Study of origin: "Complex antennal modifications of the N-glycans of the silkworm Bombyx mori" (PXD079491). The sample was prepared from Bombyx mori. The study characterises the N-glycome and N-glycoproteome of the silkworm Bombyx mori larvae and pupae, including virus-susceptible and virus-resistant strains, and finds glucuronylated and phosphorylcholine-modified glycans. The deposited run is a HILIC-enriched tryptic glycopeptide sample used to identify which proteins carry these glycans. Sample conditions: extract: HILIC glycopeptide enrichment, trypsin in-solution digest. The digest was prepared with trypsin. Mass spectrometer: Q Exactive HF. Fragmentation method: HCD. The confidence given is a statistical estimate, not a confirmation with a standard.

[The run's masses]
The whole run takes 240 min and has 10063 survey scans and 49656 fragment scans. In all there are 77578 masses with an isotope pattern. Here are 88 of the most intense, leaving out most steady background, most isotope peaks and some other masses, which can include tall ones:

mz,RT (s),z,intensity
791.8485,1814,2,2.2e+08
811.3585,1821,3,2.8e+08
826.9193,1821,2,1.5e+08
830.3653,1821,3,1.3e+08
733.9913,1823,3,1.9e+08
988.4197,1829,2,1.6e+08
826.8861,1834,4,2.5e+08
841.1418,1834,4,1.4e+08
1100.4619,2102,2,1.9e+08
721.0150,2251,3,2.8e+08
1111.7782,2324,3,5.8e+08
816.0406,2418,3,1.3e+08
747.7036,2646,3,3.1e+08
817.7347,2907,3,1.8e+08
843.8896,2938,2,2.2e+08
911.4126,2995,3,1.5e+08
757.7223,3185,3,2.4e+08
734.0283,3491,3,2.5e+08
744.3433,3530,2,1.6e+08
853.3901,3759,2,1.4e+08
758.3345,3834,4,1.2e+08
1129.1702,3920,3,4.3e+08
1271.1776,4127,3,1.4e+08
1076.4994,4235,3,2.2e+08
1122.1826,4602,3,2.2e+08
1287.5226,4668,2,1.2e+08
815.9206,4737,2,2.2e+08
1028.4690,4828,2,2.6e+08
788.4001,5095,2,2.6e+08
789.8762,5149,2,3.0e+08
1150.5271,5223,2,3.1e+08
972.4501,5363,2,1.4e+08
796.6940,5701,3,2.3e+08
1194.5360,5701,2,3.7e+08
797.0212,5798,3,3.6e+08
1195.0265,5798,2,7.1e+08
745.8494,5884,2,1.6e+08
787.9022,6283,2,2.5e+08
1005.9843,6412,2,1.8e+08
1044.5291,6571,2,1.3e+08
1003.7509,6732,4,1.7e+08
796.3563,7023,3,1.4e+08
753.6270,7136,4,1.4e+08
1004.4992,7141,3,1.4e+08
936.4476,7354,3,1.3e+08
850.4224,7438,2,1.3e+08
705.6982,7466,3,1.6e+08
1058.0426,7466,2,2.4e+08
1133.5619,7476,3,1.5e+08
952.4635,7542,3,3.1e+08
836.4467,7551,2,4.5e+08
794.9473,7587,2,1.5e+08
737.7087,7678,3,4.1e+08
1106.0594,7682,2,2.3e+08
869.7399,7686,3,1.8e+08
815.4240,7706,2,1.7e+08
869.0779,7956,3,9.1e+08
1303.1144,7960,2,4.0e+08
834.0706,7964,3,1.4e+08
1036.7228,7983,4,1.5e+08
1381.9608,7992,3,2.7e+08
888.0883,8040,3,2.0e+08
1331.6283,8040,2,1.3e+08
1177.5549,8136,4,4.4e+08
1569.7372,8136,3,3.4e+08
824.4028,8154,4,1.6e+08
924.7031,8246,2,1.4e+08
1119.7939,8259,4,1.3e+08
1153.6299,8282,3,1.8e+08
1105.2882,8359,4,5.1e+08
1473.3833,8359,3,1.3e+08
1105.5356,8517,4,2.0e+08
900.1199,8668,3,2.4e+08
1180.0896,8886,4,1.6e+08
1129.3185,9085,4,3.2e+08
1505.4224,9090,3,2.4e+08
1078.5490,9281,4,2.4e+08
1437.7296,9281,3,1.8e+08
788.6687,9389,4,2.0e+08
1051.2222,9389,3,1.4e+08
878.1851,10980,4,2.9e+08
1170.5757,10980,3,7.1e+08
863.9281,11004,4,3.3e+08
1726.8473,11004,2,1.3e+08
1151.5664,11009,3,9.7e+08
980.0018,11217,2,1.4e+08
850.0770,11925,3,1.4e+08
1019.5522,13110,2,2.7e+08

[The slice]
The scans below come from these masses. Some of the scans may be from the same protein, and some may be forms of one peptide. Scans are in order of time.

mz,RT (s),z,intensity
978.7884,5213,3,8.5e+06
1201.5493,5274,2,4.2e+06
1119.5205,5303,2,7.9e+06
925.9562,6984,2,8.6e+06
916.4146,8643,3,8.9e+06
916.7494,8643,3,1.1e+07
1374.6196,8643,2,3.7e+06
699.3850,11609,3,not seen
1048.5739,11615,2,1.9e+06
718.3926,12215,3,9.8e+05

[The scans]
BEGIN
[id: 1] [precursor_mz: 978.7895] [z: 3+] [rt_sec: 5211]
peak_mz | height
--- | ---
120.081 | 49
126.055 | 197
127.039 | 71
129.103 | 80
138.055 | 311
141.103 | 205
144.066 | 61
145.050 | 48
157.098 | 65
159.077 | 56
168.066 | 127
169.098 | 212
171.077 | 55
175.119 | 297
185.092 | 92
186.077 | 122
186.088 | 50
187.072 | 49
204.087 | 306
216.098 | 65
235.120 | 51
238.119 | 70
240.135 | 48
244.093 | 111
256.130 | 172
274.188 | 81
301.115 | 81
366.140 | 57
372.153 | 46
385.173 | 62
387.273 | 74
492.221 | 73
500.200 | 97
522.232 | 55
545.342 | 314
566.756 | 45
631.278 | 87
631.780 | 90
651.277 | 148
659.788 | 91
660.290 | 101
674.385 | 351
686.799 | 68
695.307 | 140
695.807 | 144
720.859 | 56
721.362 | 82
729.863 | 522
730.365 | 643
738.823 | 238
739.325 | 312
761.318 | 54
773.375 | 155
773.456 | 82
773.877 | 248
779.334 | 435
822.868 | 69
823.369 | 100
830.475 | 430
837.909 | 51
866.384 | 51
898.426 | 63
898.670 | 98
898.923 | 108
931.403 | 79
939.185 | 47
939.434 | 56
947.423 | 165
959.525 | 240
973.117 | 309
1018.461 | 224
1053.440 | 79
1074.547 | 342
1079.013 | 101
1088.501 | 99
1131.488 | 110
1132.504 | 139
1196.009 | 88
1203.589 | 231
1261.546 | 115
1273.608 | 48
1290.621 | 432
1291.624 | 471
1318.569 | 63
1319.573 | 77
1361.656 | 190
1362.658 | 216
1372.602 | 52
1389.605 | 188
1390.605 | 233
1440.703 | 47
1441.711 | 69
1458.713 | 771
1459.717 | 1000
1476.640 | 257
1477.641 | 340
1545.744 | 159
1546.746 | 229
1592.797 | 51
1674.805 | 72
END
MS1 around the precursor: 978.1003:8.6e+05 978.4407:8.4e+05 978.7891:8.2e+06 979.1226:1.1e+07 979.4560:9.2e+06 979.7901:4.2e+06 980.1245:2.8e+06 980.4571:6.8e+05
Candidate sequences:
1) ADTPHEQPAANEGASPASEDEGVEGTLVR	confident, 99%
Interpreted peaks:
129.10,internal GV-CO
141.10,internal PA-CO
157.10,internal GV
159.08,a2
169.10,internal PA
175.12,y1
185.09,internal SP
186.09,internal AN
187.07,b2
216.10,internal GAS
235.12,internal PH
238.12,internal ASP-H2O
240.14,internal PAA
244.09,internal NE
256.13,internal ASP
274.19,y2
301.12,internal NEG
372.15,internal ANEG
385.17,b4
387.27,y3
492.22,internal PHEQ
500.20,internal PASED
522.23,b5
545.34,y5
566.76,b11++
631.28,b12++
631.78,b12++ iso1
651.28,b6
659.79,b13++
660.29,b13++ iso1
674.39,y6
686.80,b14-NH3++
695.31,b14++
695.81,b14++ iso1
720.86,y14-H2O++
721.36,y14-H2O++ iso1
729.86,y14++
730.37,y14++ iso1
738.82,b15++
739.33,b15++ iso1
761.32,b7-H2O
773.38,y15++
773.46,y7
773.88,y15++ iso1
779.33,b7
822.87,b17++
823.37,b17++ iso1
830.48,y8
866.38,b18++
947.42,b9
959.53,y9
973.12,p-NH3+++
1018.46,b10
1074.55,y10
1132.50,b11
1203.59,y11
1261.55,b12
1290.62,y12
1291.62,y12 iso1
1318.57,b13
1319.57,b13 iso1
1361.66,y13
1362.66,y13 iso1
1389.61,b14
1390.61,b14 iso1
1440.70,y14-H2O
1441.71,y14-H2O iso1
1458.71,y14
1459.72,y14 iso1
1476.64,b15
1477.64,b15 iso1
1545.74,y15
1546.75,y15 iso1

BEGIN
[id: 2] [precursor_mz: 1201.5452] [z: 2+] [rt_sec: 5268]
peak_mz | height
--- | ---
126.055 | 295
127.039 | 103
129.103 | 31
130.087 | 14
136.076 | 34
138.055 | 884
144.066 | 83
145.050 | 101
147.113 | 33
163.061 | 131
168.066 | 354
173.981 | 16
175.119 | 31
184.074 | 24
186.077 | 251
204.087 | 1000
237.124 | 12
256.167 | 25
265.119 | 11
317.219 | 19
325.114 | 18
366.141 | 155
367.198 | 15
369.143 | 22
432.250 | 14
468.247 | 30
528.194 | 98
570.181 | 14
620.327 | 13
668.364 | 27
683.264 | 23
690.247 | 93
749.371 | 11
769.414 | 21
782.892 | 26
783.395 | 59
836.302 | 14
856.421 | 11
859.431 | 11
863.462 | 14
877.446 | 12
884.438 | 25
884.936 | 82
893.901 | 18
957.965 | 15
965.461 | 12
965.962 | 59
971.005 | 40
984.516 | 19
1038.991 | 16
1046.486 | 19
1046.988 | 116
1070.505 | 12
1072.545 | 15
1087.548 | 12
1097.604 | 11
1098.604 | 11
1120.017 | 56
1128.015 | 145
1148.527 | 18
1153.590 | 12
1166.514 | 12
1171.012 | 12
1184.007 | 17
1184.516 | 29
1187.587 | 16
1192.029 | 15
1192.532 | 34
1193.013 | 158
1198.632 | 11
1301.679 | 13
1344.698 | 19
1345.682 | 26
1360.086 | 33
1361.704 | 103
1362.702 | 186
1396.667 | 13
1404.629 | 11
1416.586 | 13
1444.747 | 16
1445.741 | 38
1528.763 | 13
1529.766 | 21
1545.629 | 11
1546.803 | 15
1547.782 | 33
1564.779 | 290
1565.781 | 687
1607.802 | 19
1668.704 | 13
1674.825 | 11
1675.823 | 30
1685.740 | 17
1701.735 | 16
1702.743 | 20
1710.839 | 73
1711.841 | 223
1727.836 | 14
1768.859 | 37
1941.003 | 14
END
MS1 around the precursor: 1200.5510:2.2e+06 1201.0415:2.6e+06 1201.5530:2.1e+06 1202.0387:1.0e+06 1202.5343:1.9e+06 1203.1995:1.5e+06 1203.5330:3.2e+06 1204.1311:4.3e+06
Candidate sequences:
1) YTLTN[+1038.3751]TSITGYK as its M+2 isotope	probable, 90%
Interpreted peaks:
129.10,y1-H2O
130.09,y1-NH3
136.08,imm. Y
138.06,ox HexNAc fragment
144.07,ox HexNAc fragment
147.11,y1
168.07,ox HexNAc-2H2O
186.08,ox HexNAc-H2O
204.09,ox HexNAc
237.12,a2
265.12,b2
366.14,ox HexHexNAc
367.20,y3
468.25,y4
528.19,ox Hex2HexNAc
668.36,y6
769.41,y7
782.89,Y1++
783.40,Y1++ iso1
884.44,Y2++
884.94,Y2++ iso1
965.46,Y3++
965.96,Y3++ iso1
1046.49,Y4++
1046.99,Y4++ iso1
1198.63,y11
1361.70,Y0
1362.70,Y0 iso1
1564.78,Y1
1565.78,Y1 iso1
1710.84,Y1+Fuc
1711.84,Y1+Fuc iso1

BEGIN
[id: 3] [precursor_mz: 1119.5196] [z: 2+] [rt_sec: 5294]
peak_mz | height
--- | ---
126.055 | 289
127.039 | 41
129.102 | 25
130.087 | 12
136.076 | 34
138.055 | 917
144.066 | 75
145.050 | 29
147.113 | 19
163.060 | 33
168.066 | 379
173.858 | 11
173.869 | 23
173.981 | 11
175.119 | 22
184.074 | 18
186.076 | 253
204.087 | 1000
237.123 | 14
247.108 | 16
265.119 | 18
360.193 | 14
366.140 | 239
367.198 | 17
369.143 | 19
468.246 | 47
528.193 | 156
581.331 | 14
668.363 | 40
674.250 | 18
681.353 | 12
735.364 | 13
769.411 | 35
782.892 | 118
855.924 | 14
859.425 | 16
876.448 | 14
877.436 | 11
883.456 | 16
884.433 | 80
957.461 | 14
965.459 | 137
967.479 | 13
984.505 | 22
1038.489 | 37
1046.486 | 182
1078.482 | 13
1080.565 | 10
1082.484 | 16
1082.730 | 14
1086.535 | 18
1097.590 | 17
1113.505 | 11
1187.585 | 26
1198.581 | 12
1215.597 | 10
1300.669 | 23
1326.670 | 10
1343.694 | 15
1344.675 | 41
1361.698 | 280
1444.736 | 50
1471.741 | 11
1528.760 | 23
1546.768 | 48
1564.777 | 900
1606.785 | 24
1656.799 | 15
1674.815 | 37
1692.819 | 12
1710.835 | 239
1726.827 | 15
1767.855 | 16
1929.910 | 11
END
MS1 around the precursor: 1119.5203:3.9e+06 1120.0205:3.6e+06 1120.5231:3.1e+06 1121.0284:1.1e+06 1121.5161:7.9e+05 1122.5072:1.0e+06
Candidate sequences:
1) YTLTN[+876.3223]TSITGYK	probable, 90%
Interpreted peaks:
129.10,y1-H2O
130.09,y1-NH3
136.08,imm. Y
138.06,ox HexNAc fragment
144.07,ox HexNAc fragment
147.11,y1
168.07,ox HexNAc-2H2O
186.08,ox HexNAc-H2O
204.09,ox HexNAc
237.12,a2
247.11,b2-H2O
265.12,b2
360.19,b3-H2O
366.14,ox HexHexNAc
367.20,y3
468.25,y4
528.19,ox Hex2HexNAc
581.33,y5
668.36,y6
681.35,Y0++
769.41,y7
782.89,Y1++
855.92,Y1+Fuc++
876.45,b8-H2O
877.44,b8-NH3
883.46,y8
884.43,Y2++
957.46,Y2+Fuc++
965.46,Y3++
967.48,y9-NH3
984.51,y9
1046.49,Y4++
1080.57,y10-NH3
1097.59,y10
1215.60,b11
1361.70,Y0
1564.78,Y1
1710.84,Y1+Fuc
1767.86,Y2
1929.91,Y3

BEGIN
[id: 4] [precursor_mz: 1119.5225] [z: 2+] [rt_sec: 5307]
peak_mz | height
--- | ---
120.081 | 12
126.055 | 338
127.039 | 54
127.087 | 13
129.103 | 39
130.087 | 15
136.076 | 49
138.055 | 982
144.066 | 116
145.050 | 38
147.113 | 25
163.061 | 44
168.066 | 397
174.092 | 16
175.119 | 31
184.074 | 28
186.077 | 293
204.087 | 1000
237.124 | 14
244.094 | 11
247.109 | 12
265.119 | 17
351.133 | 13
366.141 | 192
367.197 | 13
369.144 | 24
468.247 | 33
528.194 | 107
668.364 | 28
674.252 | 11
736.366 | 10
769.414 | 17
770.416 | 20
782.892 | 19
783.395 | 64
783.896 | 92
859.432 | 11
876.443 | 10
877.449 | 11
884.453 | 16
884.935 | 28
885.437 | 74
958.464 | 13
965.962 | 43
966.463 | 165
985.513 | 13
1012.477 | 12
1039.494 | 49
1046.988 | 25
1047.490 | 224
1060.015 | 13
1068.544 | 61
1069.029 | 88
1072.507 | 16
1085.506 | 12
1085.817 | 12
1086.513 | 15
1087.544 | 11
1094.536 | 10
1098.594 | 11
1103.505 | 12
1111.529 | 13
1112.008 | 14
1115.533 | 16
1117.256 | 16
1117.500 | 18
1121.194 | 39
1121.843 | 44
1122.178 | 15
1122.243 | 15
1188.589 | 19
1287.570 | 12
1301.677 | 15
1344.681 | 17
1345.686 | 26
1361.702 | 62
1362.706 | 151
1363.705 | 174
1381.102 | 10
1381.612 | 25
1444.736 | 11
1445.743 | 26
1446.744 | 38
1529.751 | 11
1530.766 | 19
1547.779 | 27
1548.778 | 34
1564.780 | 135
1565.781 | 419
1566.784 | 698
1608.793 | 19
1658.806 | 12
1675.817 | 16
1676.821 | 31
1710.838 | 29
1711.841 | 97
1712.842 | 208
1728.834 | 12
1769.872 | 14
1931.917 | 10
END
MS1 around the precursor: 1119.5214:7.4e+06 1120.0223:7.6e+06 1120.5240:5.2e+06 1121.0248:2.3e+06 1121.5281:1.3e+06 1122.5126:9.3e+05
Candidate sequences:
1) YTLTNTSITGYK, glycosylated (about 876 Da of glycan, composition uncertain)	probable, 90%
Interpreted peaks:
129.10,y1-H2O
130.09,y1-NH3
136.08,imm. Y
138.06,ox HexNAc fragment
144.07,ox HexNAc fragment
147.11,y1
168.07,ox HexNAc-2H2O
186.08,ox HexNAc-H2O
204.09,ox HexNAc
237.12,a2
247.11,b2-H2O
265.12,b2
366.14,ox HexHexNAc
367.20,y3
468.25,y4
528.19,ox Hex2HexNAc
668.36,y6
769.41,y7
782.89,Y1++
876.44,b8-H2O
877.45,b8-H2O iso1
1361.70,Y0
1564.78,Y1
1710.84,Y1+Fuc

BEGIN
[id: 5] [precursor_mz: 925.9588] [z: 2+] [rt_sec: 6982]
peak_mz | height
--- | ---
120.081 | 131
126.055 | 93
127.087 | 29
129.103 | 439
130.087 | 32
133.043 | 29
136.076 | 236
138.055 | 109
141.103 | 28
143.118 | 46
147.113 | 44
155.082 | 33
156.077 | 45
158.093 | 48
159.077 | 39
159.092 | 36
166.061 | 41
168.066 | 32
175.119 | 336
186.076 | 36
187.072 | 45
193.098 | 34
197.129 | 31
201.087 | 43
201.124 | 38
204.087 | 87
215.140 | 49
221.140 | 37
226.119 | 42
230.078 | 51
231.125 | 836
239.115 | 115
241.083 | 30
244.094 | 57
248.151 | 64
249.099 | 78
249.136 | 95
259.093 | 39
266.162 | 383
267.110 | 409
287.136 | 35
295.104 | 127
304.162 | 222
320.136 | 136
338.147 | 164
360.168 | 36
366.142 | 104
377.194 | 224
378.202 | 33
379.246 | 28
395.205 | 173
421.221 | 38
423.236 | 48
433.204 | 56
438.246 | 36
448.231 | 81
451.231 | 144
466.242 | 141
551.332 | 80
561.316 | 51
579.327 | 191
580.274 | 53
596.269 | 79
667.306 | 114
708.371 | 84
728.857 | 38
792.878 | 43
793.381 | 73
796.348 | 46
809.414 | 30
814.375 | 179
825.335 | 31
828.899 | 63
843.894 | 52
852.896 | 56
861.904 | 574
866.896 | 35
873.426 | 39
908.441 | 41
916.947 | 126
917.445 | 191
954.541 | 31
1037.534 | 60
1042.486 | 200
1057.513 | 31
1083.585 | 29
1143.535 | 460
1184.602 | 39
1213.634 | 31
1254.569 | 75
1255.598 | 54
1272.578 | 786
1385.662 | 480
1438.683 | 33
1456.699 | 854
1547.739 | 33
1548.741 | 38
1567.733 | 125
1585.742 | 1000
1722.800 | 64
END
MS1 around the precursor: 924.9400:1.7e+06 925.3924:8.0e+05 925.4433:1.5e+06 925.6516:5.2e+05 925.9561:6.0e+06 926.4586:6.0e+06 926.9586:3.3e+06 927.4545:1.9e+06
Candidate sequences:
1) KHEAIETDIFAYEER	confident, 99%
Interpreted peaks:
120.08,imm. F
136.08,imm. Y
158.09,y1-NH3
175.12,y1
201.09,internal EA
239.12,internal HE-CO
241.08,internal EE-H2O
248.15,b2-H2O
249.10,internal HE-H2O
249.14,b2-NH3
259.09,internal EE
266.16,b2
267.11,internal HE
287.14,y2-NH3
304.16,y2
320.14,internal HEA-H2O
338.15,internal HEA
377.19,b3-H2O
395.21,b3
433.20,y3
438.25,a4
448.23,b4-H2O
451.23,internal HEAI
466.24,b4
551.33,a5
561.32,b5-H2O
579.33,b5
596.27,y4
667.31,y5
708.37,b6
728.86,y12++
793.38,y13++
809.41,b7
814.38,y6
852.90,y14-H2O++
861.90,y14++
916.95,p-H2O++
917.45,p-NH3++
1037.53,b9
1042.49,y8
1143.54,y9
1184.60,b10
1254.57,y10-H2O
1272.58,y10
1385.66,y11
1438.68,y12-H2O
1456.70,y12
1547.74,b13
1548.74,b13 iso1
1567.73,y13-H2O
1585.74,y13
1722.80,y14

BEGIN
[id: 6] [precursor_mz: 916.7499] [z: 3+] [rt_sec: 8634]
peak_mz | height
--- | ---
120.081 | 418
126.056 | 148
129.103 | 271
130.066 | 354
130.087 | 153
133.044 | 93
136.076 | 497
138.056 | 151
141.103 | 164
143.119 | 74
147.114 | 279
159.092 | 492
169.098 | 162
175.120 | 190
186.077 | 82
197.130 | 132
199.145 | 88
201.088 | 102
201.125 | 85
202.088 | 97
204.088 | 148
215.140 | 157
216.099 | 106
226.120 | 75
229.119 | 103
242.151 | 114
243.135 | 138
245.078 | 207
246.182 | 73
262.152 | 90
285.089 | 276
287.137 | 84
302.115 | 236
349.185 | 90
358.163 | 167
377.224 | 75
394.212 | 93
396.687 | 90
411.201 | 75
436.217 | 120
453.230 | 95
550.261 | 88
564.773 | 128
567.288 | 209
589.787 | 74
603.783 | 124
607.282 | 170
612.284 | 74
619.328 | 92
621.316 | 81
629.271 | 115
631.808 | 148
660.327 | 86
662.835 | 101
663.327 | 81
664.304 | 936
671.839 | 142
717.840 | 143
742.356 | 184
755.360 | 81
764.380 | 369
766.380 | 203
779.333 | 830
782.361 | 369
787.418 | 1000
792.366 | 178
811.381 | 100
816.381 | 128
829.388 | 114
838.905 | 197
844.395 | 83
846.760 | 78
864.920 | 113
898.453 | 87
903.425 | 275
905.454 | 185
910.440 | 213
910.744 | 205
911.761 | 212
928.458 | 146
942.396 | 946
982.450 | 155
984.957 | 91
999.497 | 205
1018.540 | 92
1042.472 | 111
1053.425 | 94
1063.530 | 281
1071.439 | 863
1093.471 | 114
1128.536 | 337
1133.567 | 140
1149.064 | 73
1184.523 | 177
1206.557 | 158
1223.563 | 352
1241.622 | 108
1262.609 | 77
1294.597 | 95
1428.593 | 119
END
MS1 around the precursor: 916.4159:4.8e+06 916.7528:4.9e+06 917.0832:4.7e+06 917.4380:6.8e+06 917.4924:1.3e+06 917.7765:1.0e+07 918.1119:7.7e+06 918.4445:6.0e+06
Candidate sequences:
1) WDPSVGHGQEIIDEIEYDGGNSSSR as its M+1 isotope	confident, 99%
Interpreted peaks:
136.08,imm. Y
159.09,imm. W
175.12,y1
201.13,internal ID-CO
215.14,internal EI-CO
229.12,internal ID
243.14,internal EI
245.08,internal DE
262.15,y2
302.12,b2
349.19,y3
358.16,internal IDE
436.22,y4
550.26,y5
603.78,b11++
607.28,y6
660.33,b12++
664.30,y7
717.84,b13++
779.33,y8
782.36,b14++
838.91,b15++
903.43,b16++
910.74,p-NH3+++
942.40,y9
984.96,b17++
1042.47,b18++
1053.43,y10-H2O
1071.44,y10
1093.47,b10
1184.52,y11
1206.56,b11
1223.56,y23++
1428.59,y13

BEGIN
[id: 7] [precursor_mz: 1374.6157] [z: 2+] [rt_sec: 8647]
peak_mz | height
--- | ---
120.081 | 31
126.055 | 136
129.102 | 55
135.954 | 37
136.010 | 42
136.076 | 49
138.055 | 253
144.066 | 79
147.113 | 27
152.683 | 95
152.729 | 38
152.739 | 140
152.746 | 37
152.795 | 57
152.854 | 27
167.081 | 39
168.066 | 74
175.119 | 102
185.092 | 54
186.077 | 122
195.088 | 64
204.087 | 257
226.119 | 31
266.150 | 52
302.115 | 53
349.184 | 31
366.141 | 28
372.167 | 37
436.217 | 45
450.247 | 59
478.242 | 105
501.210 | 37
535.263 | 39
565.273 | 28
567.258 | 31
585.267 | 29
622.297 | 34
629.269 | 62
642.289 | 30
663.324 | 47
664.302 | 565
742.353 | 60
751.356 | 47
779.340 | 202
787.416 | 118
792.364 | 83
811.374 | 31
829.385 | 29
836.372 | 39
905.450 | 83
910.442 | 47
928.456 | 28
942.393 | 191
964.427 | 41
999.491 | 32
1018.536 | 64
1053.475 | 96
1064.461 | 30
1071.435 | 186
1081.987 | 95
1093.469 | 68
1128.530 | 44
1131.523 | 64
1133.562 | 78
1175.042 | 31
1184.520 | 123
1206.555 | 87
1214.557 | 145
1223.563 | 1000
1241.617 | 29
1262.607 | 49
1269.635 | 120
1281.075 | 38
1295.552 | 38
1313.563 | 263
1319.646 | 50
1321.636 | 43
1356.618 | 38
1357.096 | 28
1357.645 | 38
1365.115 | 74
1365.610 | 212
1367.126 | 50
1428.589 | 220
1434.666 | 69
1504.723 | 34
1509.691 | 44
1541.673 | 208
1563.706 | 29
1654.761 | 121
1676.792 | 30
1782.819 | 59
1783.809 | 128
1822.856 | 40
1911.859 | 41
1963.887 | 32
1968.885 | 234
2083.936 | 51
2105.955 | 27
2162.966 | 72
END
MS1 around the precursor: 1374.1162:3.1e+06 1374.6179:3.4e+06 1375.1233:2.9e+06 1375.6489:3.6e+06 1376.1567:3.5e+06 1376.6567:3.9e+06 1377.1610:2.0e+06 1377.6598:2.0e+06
Candidate sequences:
1) WDPSVGHGQEIIDEIEYDGGNSSSR as its M+1 isotope	confident, 99%
Interpreted peaks:
136.08,imm. Y
167.08,internal PS-H2O
175.12,y1
185.09,internal PS
195.09,internal GH
302.12,b2
349.18,y3
436.22,y4
478.24,internal PSVGH
535.26,internal PSVGHG
567.26,b5-H2O
585.27,b5
642.29,b6
664.30,y7
836.37,b8
942.39,y9
964.43,b9
1053.48,y19++
1071.44,y10
1081.99,y20++
1093.47,b10
1131.52,y21++
1175.04,y22++
1184.52,y11
1206.56,b11
1214.56,y23-H2O++
1223.56,y23++
1281.08,y24++
1295.55,y12-H2O
1313.56,y12
1319.65,b12
1365.12,p-H2O++
1365.61,p-NH3++
1428.59,y13
1434.67,b13
1541.67,y14
1563.71,b14
1654.76,y15
1676.79,b15
1783.81,y16
1911.86,y17
1968.89,b17
2083.94,b18
2105.96,y19
2162.97,y20

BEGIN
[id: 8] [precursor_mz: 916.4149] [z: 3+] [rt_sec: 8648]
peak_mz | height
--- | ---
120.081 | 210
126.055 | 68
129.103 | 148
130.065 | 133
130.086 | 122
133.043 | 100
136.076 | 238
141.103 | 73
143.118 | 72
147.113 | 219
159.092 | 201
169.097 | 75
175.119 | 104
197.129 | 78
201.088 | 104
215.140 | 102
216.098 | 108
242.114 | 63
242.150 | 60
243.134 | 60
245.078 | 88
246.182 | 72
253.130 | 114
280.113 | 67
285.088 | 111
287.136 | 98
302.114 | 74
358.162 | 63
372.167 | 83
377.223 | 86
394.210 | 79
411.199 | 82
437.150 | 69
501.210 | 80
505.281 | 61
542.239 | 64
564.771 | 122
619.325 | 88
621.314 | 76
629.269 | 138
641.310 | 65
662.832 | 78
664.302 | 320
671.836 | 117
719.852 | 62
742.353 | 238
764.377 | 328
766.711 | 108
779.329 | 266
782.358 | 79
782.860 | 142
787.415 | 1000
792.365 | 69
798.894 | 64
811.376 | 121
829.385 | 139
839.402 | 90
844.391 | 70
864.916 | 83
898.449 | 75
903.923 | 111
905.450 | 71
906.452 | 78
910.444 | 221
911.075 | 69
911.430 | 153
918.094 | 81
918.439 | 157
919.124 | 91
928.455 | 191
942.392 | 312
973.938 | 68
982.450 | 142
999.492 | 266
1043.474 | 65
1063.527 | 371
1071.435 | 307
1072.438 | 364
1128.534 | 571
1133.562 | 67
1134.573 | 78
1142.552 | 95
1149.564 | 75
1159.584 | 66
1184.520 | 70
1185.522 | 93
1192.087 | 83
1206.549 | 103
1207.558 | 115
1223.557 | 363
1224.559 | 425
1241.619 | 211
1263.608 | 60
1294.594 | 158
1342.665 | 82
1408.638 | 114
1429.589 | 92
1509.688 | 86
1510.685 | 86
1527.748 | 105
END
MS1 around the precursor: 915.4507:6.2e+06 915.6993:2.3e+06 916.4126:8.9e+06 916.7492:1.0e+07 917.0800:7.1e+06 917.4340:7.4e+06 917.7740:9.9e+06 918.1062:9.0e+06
Candidate sequences:
1) WDPSVGHGQEIIDEIEYDGGNSSSR	probable, 90%
Interpreted peaks:
136.08,imm. Y
159.09,imm. W
175.12,y1
302.11,b2
664.30,y7
779.33,y8
782.36,b14++
782.86,b14++ iso1
942.39,y9
1071.44,y10
1072.44,y10 iso1
1184.52,y11
1185.52,y11 iso1
1206.55,b11
1207.56,b11 iso1
1223.56,y23++

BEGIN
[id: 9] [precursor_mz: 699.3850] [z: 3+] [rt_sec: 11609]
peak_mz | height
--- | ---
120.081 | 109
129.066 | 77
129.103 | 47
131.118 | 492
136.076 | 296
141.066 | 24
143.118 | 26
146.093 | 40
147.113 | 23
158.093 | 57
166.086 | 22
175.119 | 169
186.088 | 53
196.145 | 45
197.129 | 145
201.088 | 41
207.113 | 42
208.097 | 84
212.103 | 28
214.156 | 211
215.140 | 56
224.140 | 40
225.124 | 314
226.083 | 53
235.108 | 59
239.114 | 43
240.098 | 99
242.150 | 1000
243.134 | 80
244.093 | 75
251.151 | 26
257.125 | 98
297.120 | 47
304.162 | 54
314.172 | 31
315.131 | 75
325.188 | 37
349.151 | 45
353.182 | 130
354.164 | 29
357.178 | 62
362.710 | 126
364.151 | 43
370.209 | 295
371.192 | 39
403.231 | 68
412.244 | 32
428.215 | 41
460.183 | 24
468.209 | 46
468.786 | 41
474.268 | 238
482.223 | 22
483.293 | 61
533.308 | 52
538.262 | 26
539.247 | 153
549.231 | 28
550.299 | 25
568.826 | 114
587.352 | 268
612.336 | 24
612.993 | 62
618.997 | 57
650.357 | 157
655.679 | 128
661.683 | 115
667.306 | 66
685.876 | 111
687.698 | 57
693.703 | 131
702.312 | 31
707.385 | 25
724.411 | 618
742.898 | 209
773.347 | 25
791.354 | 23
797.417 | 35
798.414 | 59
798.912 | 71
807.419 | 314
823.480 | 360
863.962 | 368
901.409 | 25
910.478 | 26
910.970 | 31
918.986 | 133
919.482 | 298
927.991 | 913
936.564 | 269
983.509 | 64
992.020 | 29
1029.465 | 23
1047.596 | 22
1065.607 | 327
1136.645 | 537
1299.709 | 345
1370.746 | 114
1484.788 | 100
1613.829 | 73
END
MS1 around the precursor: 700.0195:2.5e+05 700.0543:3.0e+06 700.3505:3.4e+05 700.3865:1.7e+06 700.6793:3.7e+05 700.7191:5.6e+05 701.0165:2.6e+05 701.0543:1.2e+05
Candidate sequences:
1) IQQLENAYAELVHLAVER	confident, 99%
Interpreted peaks:
136.08,imm. Y
158.09,y1-NH3
175.12,y1
186.09,internal NA
201.09,internal AE
207.11,internal AY-CO
214.16,a2
215.14,internal LE-CO
224.14,b2-H2O
225.12,b2-NH3
226.08,internal EN-H2O
235.11,internal AY
242.15,b2
243.13,internal LE
244.09,internal EN
251.15,internal HL
257.13,internal QQ
297.12,internal ENA-H2O
304.16,y2
314.17,internal AEL
315.13,internal ENA
349.15,internal NAY
353.18,b3-NH3
357.18,internal LEN
362.71,y6++
364.15,internal YAE
370.21,b3
371.19,internal QLE
403.23,y3
412.24,y7++
428.22,internal LENA
468.79,y8++
474.27,y4
483.29,b4
533.31,y9++
568.83,y10++
587.35,y5
612.34,b5
619.00,y16+++
650.36,y11++
661.68,y17+++
685.88,y12++
693.70,p-NH3+++
707.39,y6-NH3
724.41,y6
742.90,y13++
797.42,b7
798.41,y14-H2O++
798.91,y14-NH3++
807.42,y14++
823.48,y7
863.96,y15++
918.99,y16-H2O++
919.48,y16-NH3++
927.99,y16++
936.56,y8
983.51,y17-NH3++
992.02,y17++
1047.60,y9-H2O
1065.61,y9
1136.65,y10
1299.71,y11
1370.75,y12
1484.79,y13
1613.83,y14

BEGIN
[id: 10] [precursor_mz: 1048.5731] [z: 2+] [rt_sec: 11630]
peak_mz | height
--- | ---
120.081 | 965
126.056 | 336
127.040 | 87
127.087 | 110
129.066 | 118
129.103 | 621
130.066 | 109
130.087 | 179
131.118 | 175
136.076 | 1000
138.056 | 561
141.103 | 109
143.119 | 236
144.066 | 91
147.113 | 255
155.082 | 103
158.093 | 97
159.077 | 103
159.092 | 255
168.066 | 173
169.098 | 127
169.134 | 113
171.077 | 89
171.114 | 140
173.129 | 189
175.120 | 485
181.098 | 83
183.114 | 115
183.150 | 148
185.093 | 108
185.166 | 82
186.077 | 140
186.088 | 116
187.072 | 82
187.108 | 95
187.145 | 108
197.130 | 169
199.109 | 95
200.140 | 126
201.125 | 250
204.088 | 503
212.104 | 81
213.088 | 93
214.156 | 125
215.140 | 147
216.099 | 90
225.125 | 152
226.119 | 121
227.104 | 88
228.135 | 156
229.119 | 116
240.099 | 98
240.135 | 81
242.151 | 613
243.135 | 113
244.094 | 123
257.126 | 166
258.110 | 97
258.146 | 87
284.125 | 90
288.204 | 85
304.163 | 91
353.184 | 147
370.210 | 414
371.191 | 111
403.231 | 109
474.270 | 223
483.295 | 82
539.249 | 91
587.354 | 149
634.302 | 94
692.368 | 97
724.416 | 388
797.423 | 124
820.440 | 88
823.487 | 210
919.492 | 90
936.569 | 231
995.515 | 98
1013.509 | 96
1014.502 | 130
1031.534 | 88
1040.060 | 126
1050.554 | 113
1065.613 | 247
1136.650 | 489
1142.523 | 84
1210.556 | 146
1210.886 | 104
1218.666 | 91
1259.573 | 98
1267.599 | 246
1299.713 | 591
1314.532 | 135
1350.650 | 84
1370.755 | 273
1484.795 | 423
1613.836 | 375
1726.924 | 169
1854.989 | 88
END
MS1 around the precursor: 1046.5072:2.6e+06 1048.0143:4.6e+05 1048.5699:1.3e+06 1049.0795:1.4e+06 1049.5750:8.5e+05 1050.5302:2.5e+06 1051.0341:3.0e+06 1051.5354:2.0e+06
Same neutral mass as scan 9, in a different charge state and at about the same time. Recurring here: that scan's y7, y8, y9, y10, y11, y12, y13 and y14.
Candidate sequences:
1) IQQLENAYAELVHLAVER	confident, 99%
Interpreted peaks:
136.08,imm. Y
143.12,internal AV-CO
158.09,y1-NH3
171.11,internal AV
175.12,y1
186.09,internal NA
201.13,internal VE-CO
214.16,a2
215.14,internal LE-CO
216.10,internal EN-CO
225.13,b2-NH3
229.12,internal VE
242.15,b2
243.14,internal LE
244.09,internal EN
257.13,internal QQ
304.16,y2
353.18,b3-NH3
370.21,b3
403.23,y3
474.27,y4
483.30,b4
587.35,y5
724.42,y6
797.42,b7
823.49,y7
919.49,y16-NH3++
936.57,y8
1013.51,b9-H2O
1014.50,b9-NH3
1031.53,b9
1040.06,p-NH3++
1065.61,y9
1136.65,y10
1299.71,y11
1370.76,y12
1484.80,y13
1613.84,y14
1726.92,y15
1854.99,y16

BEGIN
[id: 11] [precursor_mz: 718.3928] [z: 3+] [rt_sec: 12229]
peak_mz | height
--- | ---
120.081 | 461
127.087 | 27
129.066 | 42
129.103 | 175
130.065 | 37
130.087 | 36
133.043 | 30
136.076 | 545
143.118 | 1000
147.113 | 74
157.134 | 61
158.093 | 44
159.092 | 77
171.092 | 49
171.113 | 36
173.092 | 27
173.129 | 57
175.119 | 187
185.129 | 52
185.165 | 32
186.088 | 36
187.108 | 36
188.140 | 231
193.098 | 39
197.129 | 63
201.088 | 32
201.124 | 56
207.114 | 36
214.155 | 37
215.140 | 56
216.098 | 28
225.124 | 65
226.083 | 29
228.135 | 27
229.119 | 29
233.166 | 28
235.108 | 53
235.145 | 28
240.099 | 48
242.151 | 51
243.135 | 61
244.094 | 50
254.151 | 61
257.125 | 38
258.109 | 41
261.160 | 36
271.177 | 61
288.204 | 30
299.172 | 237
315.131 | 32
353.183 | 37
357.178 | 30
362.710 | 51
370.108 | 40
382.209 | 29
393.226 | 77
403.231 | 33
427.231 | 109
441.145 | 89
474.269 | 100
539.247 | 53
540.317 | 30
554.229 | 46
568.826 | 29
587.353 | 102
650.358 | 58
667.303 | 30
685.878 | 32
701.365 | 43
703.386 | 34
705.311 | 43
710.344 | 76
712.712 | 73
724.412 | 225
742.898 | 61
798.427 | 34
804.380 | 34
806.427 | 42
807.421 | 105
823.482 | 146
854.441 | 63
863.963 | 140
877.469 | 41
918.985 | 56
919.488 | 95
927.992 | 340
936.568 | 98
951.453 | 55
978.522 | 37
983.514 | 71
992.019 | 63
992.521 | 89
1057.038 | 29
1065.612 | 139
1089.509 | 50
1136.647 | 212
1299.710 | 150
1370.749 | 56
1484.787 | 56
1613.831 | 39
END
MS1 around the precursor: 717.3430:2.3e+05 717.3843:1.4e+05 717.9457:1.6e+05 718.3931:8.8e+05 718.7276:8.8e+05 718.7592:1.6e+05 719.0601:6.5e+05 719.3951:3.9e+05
Against scan 9, the neutral mass is about 57.02 Da heavier. The peaks in common include scan 9's y12++, y13, y13++, y14, y14++, y15++, y16++ and y17++. Moved by the same mass: that scan's b2 to 299.17, b3 to 427.23, b4 to 540.32, b7 to 854.44.
Candidate sequences:
1) [+57.0215]-IQQLENAYAELVHLAVER	probable, 85%
Interpreted peaks:
136.08,imm. Y
143.12,a1
157.13,internal LA-CO
158.09,y1-NH3
171.11,b1
173.09,internal AE-CO
175.12,y1
185.13,internal LA
186.09,internal NA
201.09,internal AE
201.12,internal VE-CO
207.11,internal AY-CO
214.16,internal QL-CO
215.14,internal LE-CO
216.10,internal EN-CO
225.12,internal LE-H2O
226.08,internal EN-H2O
229.12,internal VE
235.11,internal AY
242.15,internal QL
243.14,internal LE
244.09,internal EN
257.13,internal QQ
271.18,a2
299.17,b2
315.13,internal ENA
357.18,internal LEN
362.71,y6++
403.23,y3
427.23,b3
474.27,y4
540.32,b4
568.83,y10++
587.35,y5
650.36,y11++
685.88,y12++
712.71,p-NH3+++
724.41,y6
742.90,y13++
807.42,y14++
823.48,y7
854.44,b7
863.96,y15++
918.99,y16-H2O++
919.49,y16-H2O++ iso1
927.99,y16++
936.57,y8
983.51,y17-NH3++
992.02,y17++
992.52,y17++ iso1
1065.61,y9
1136.65,y10
1299.71,y11
1370.75,y12
1484.79,y13
1613.83,y14

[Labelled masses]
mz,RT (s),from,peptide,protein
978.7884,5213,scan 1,ADTPHEQPAANEGASPASEDEGVEGTLVR,a variant or close relative of Spectrin beta chain (A0A8R2R021)
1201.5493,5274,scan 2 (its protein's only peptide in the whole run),YTLTN[+1038.3751]TSITGYK as its M+2 isotope,Uncharacterized protein (A0A8R2HRH5) (rests on one peptide)
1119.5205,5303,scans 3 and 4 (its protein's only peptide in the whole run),YTLTN[+876.3223]TSITGYK,Uncharacterized protein (A0A8R2HRH5) (rests on one peptide)
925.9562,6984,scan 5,KHEAIETDIFAYEER,Spectrin beta chain (A0A8R2R021)
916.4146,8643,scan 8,WDPSVGHGQEIIDEIEYDGGNSSSR,Spectrin beta chain (A0A8R2R021)
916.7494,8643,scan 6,WDPSVGHGQEIIDEIEYDGGNSSSR as its M+1 isotope,Spectrin beta chain (A0A8R2R021)
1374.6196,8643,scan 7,WDPSVGHGQEIIDEIEYDGGNSSSR as its M+1 isotope,Spectrin beta chain (A0A8R2R021)
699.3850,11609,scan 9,IQQLENAYAELVHLAVER,Spectrin beta chain (A0A8R2R021)
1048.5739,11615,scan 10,IQQLENAYAELVHLAVER,Spectrin beta chain (A0A8R2R021)
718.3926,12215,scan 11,[+57.0215]-IQQLENAYAELVHLAVER,Spectrin beta chain (A0A8R2R021)

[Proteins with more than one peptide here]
- Scans 1, 5, 6, 7, 8, 9, 10 and 11: 4 peptides of Spectrin beta chain (A0A8R2R021) or of its close relatives.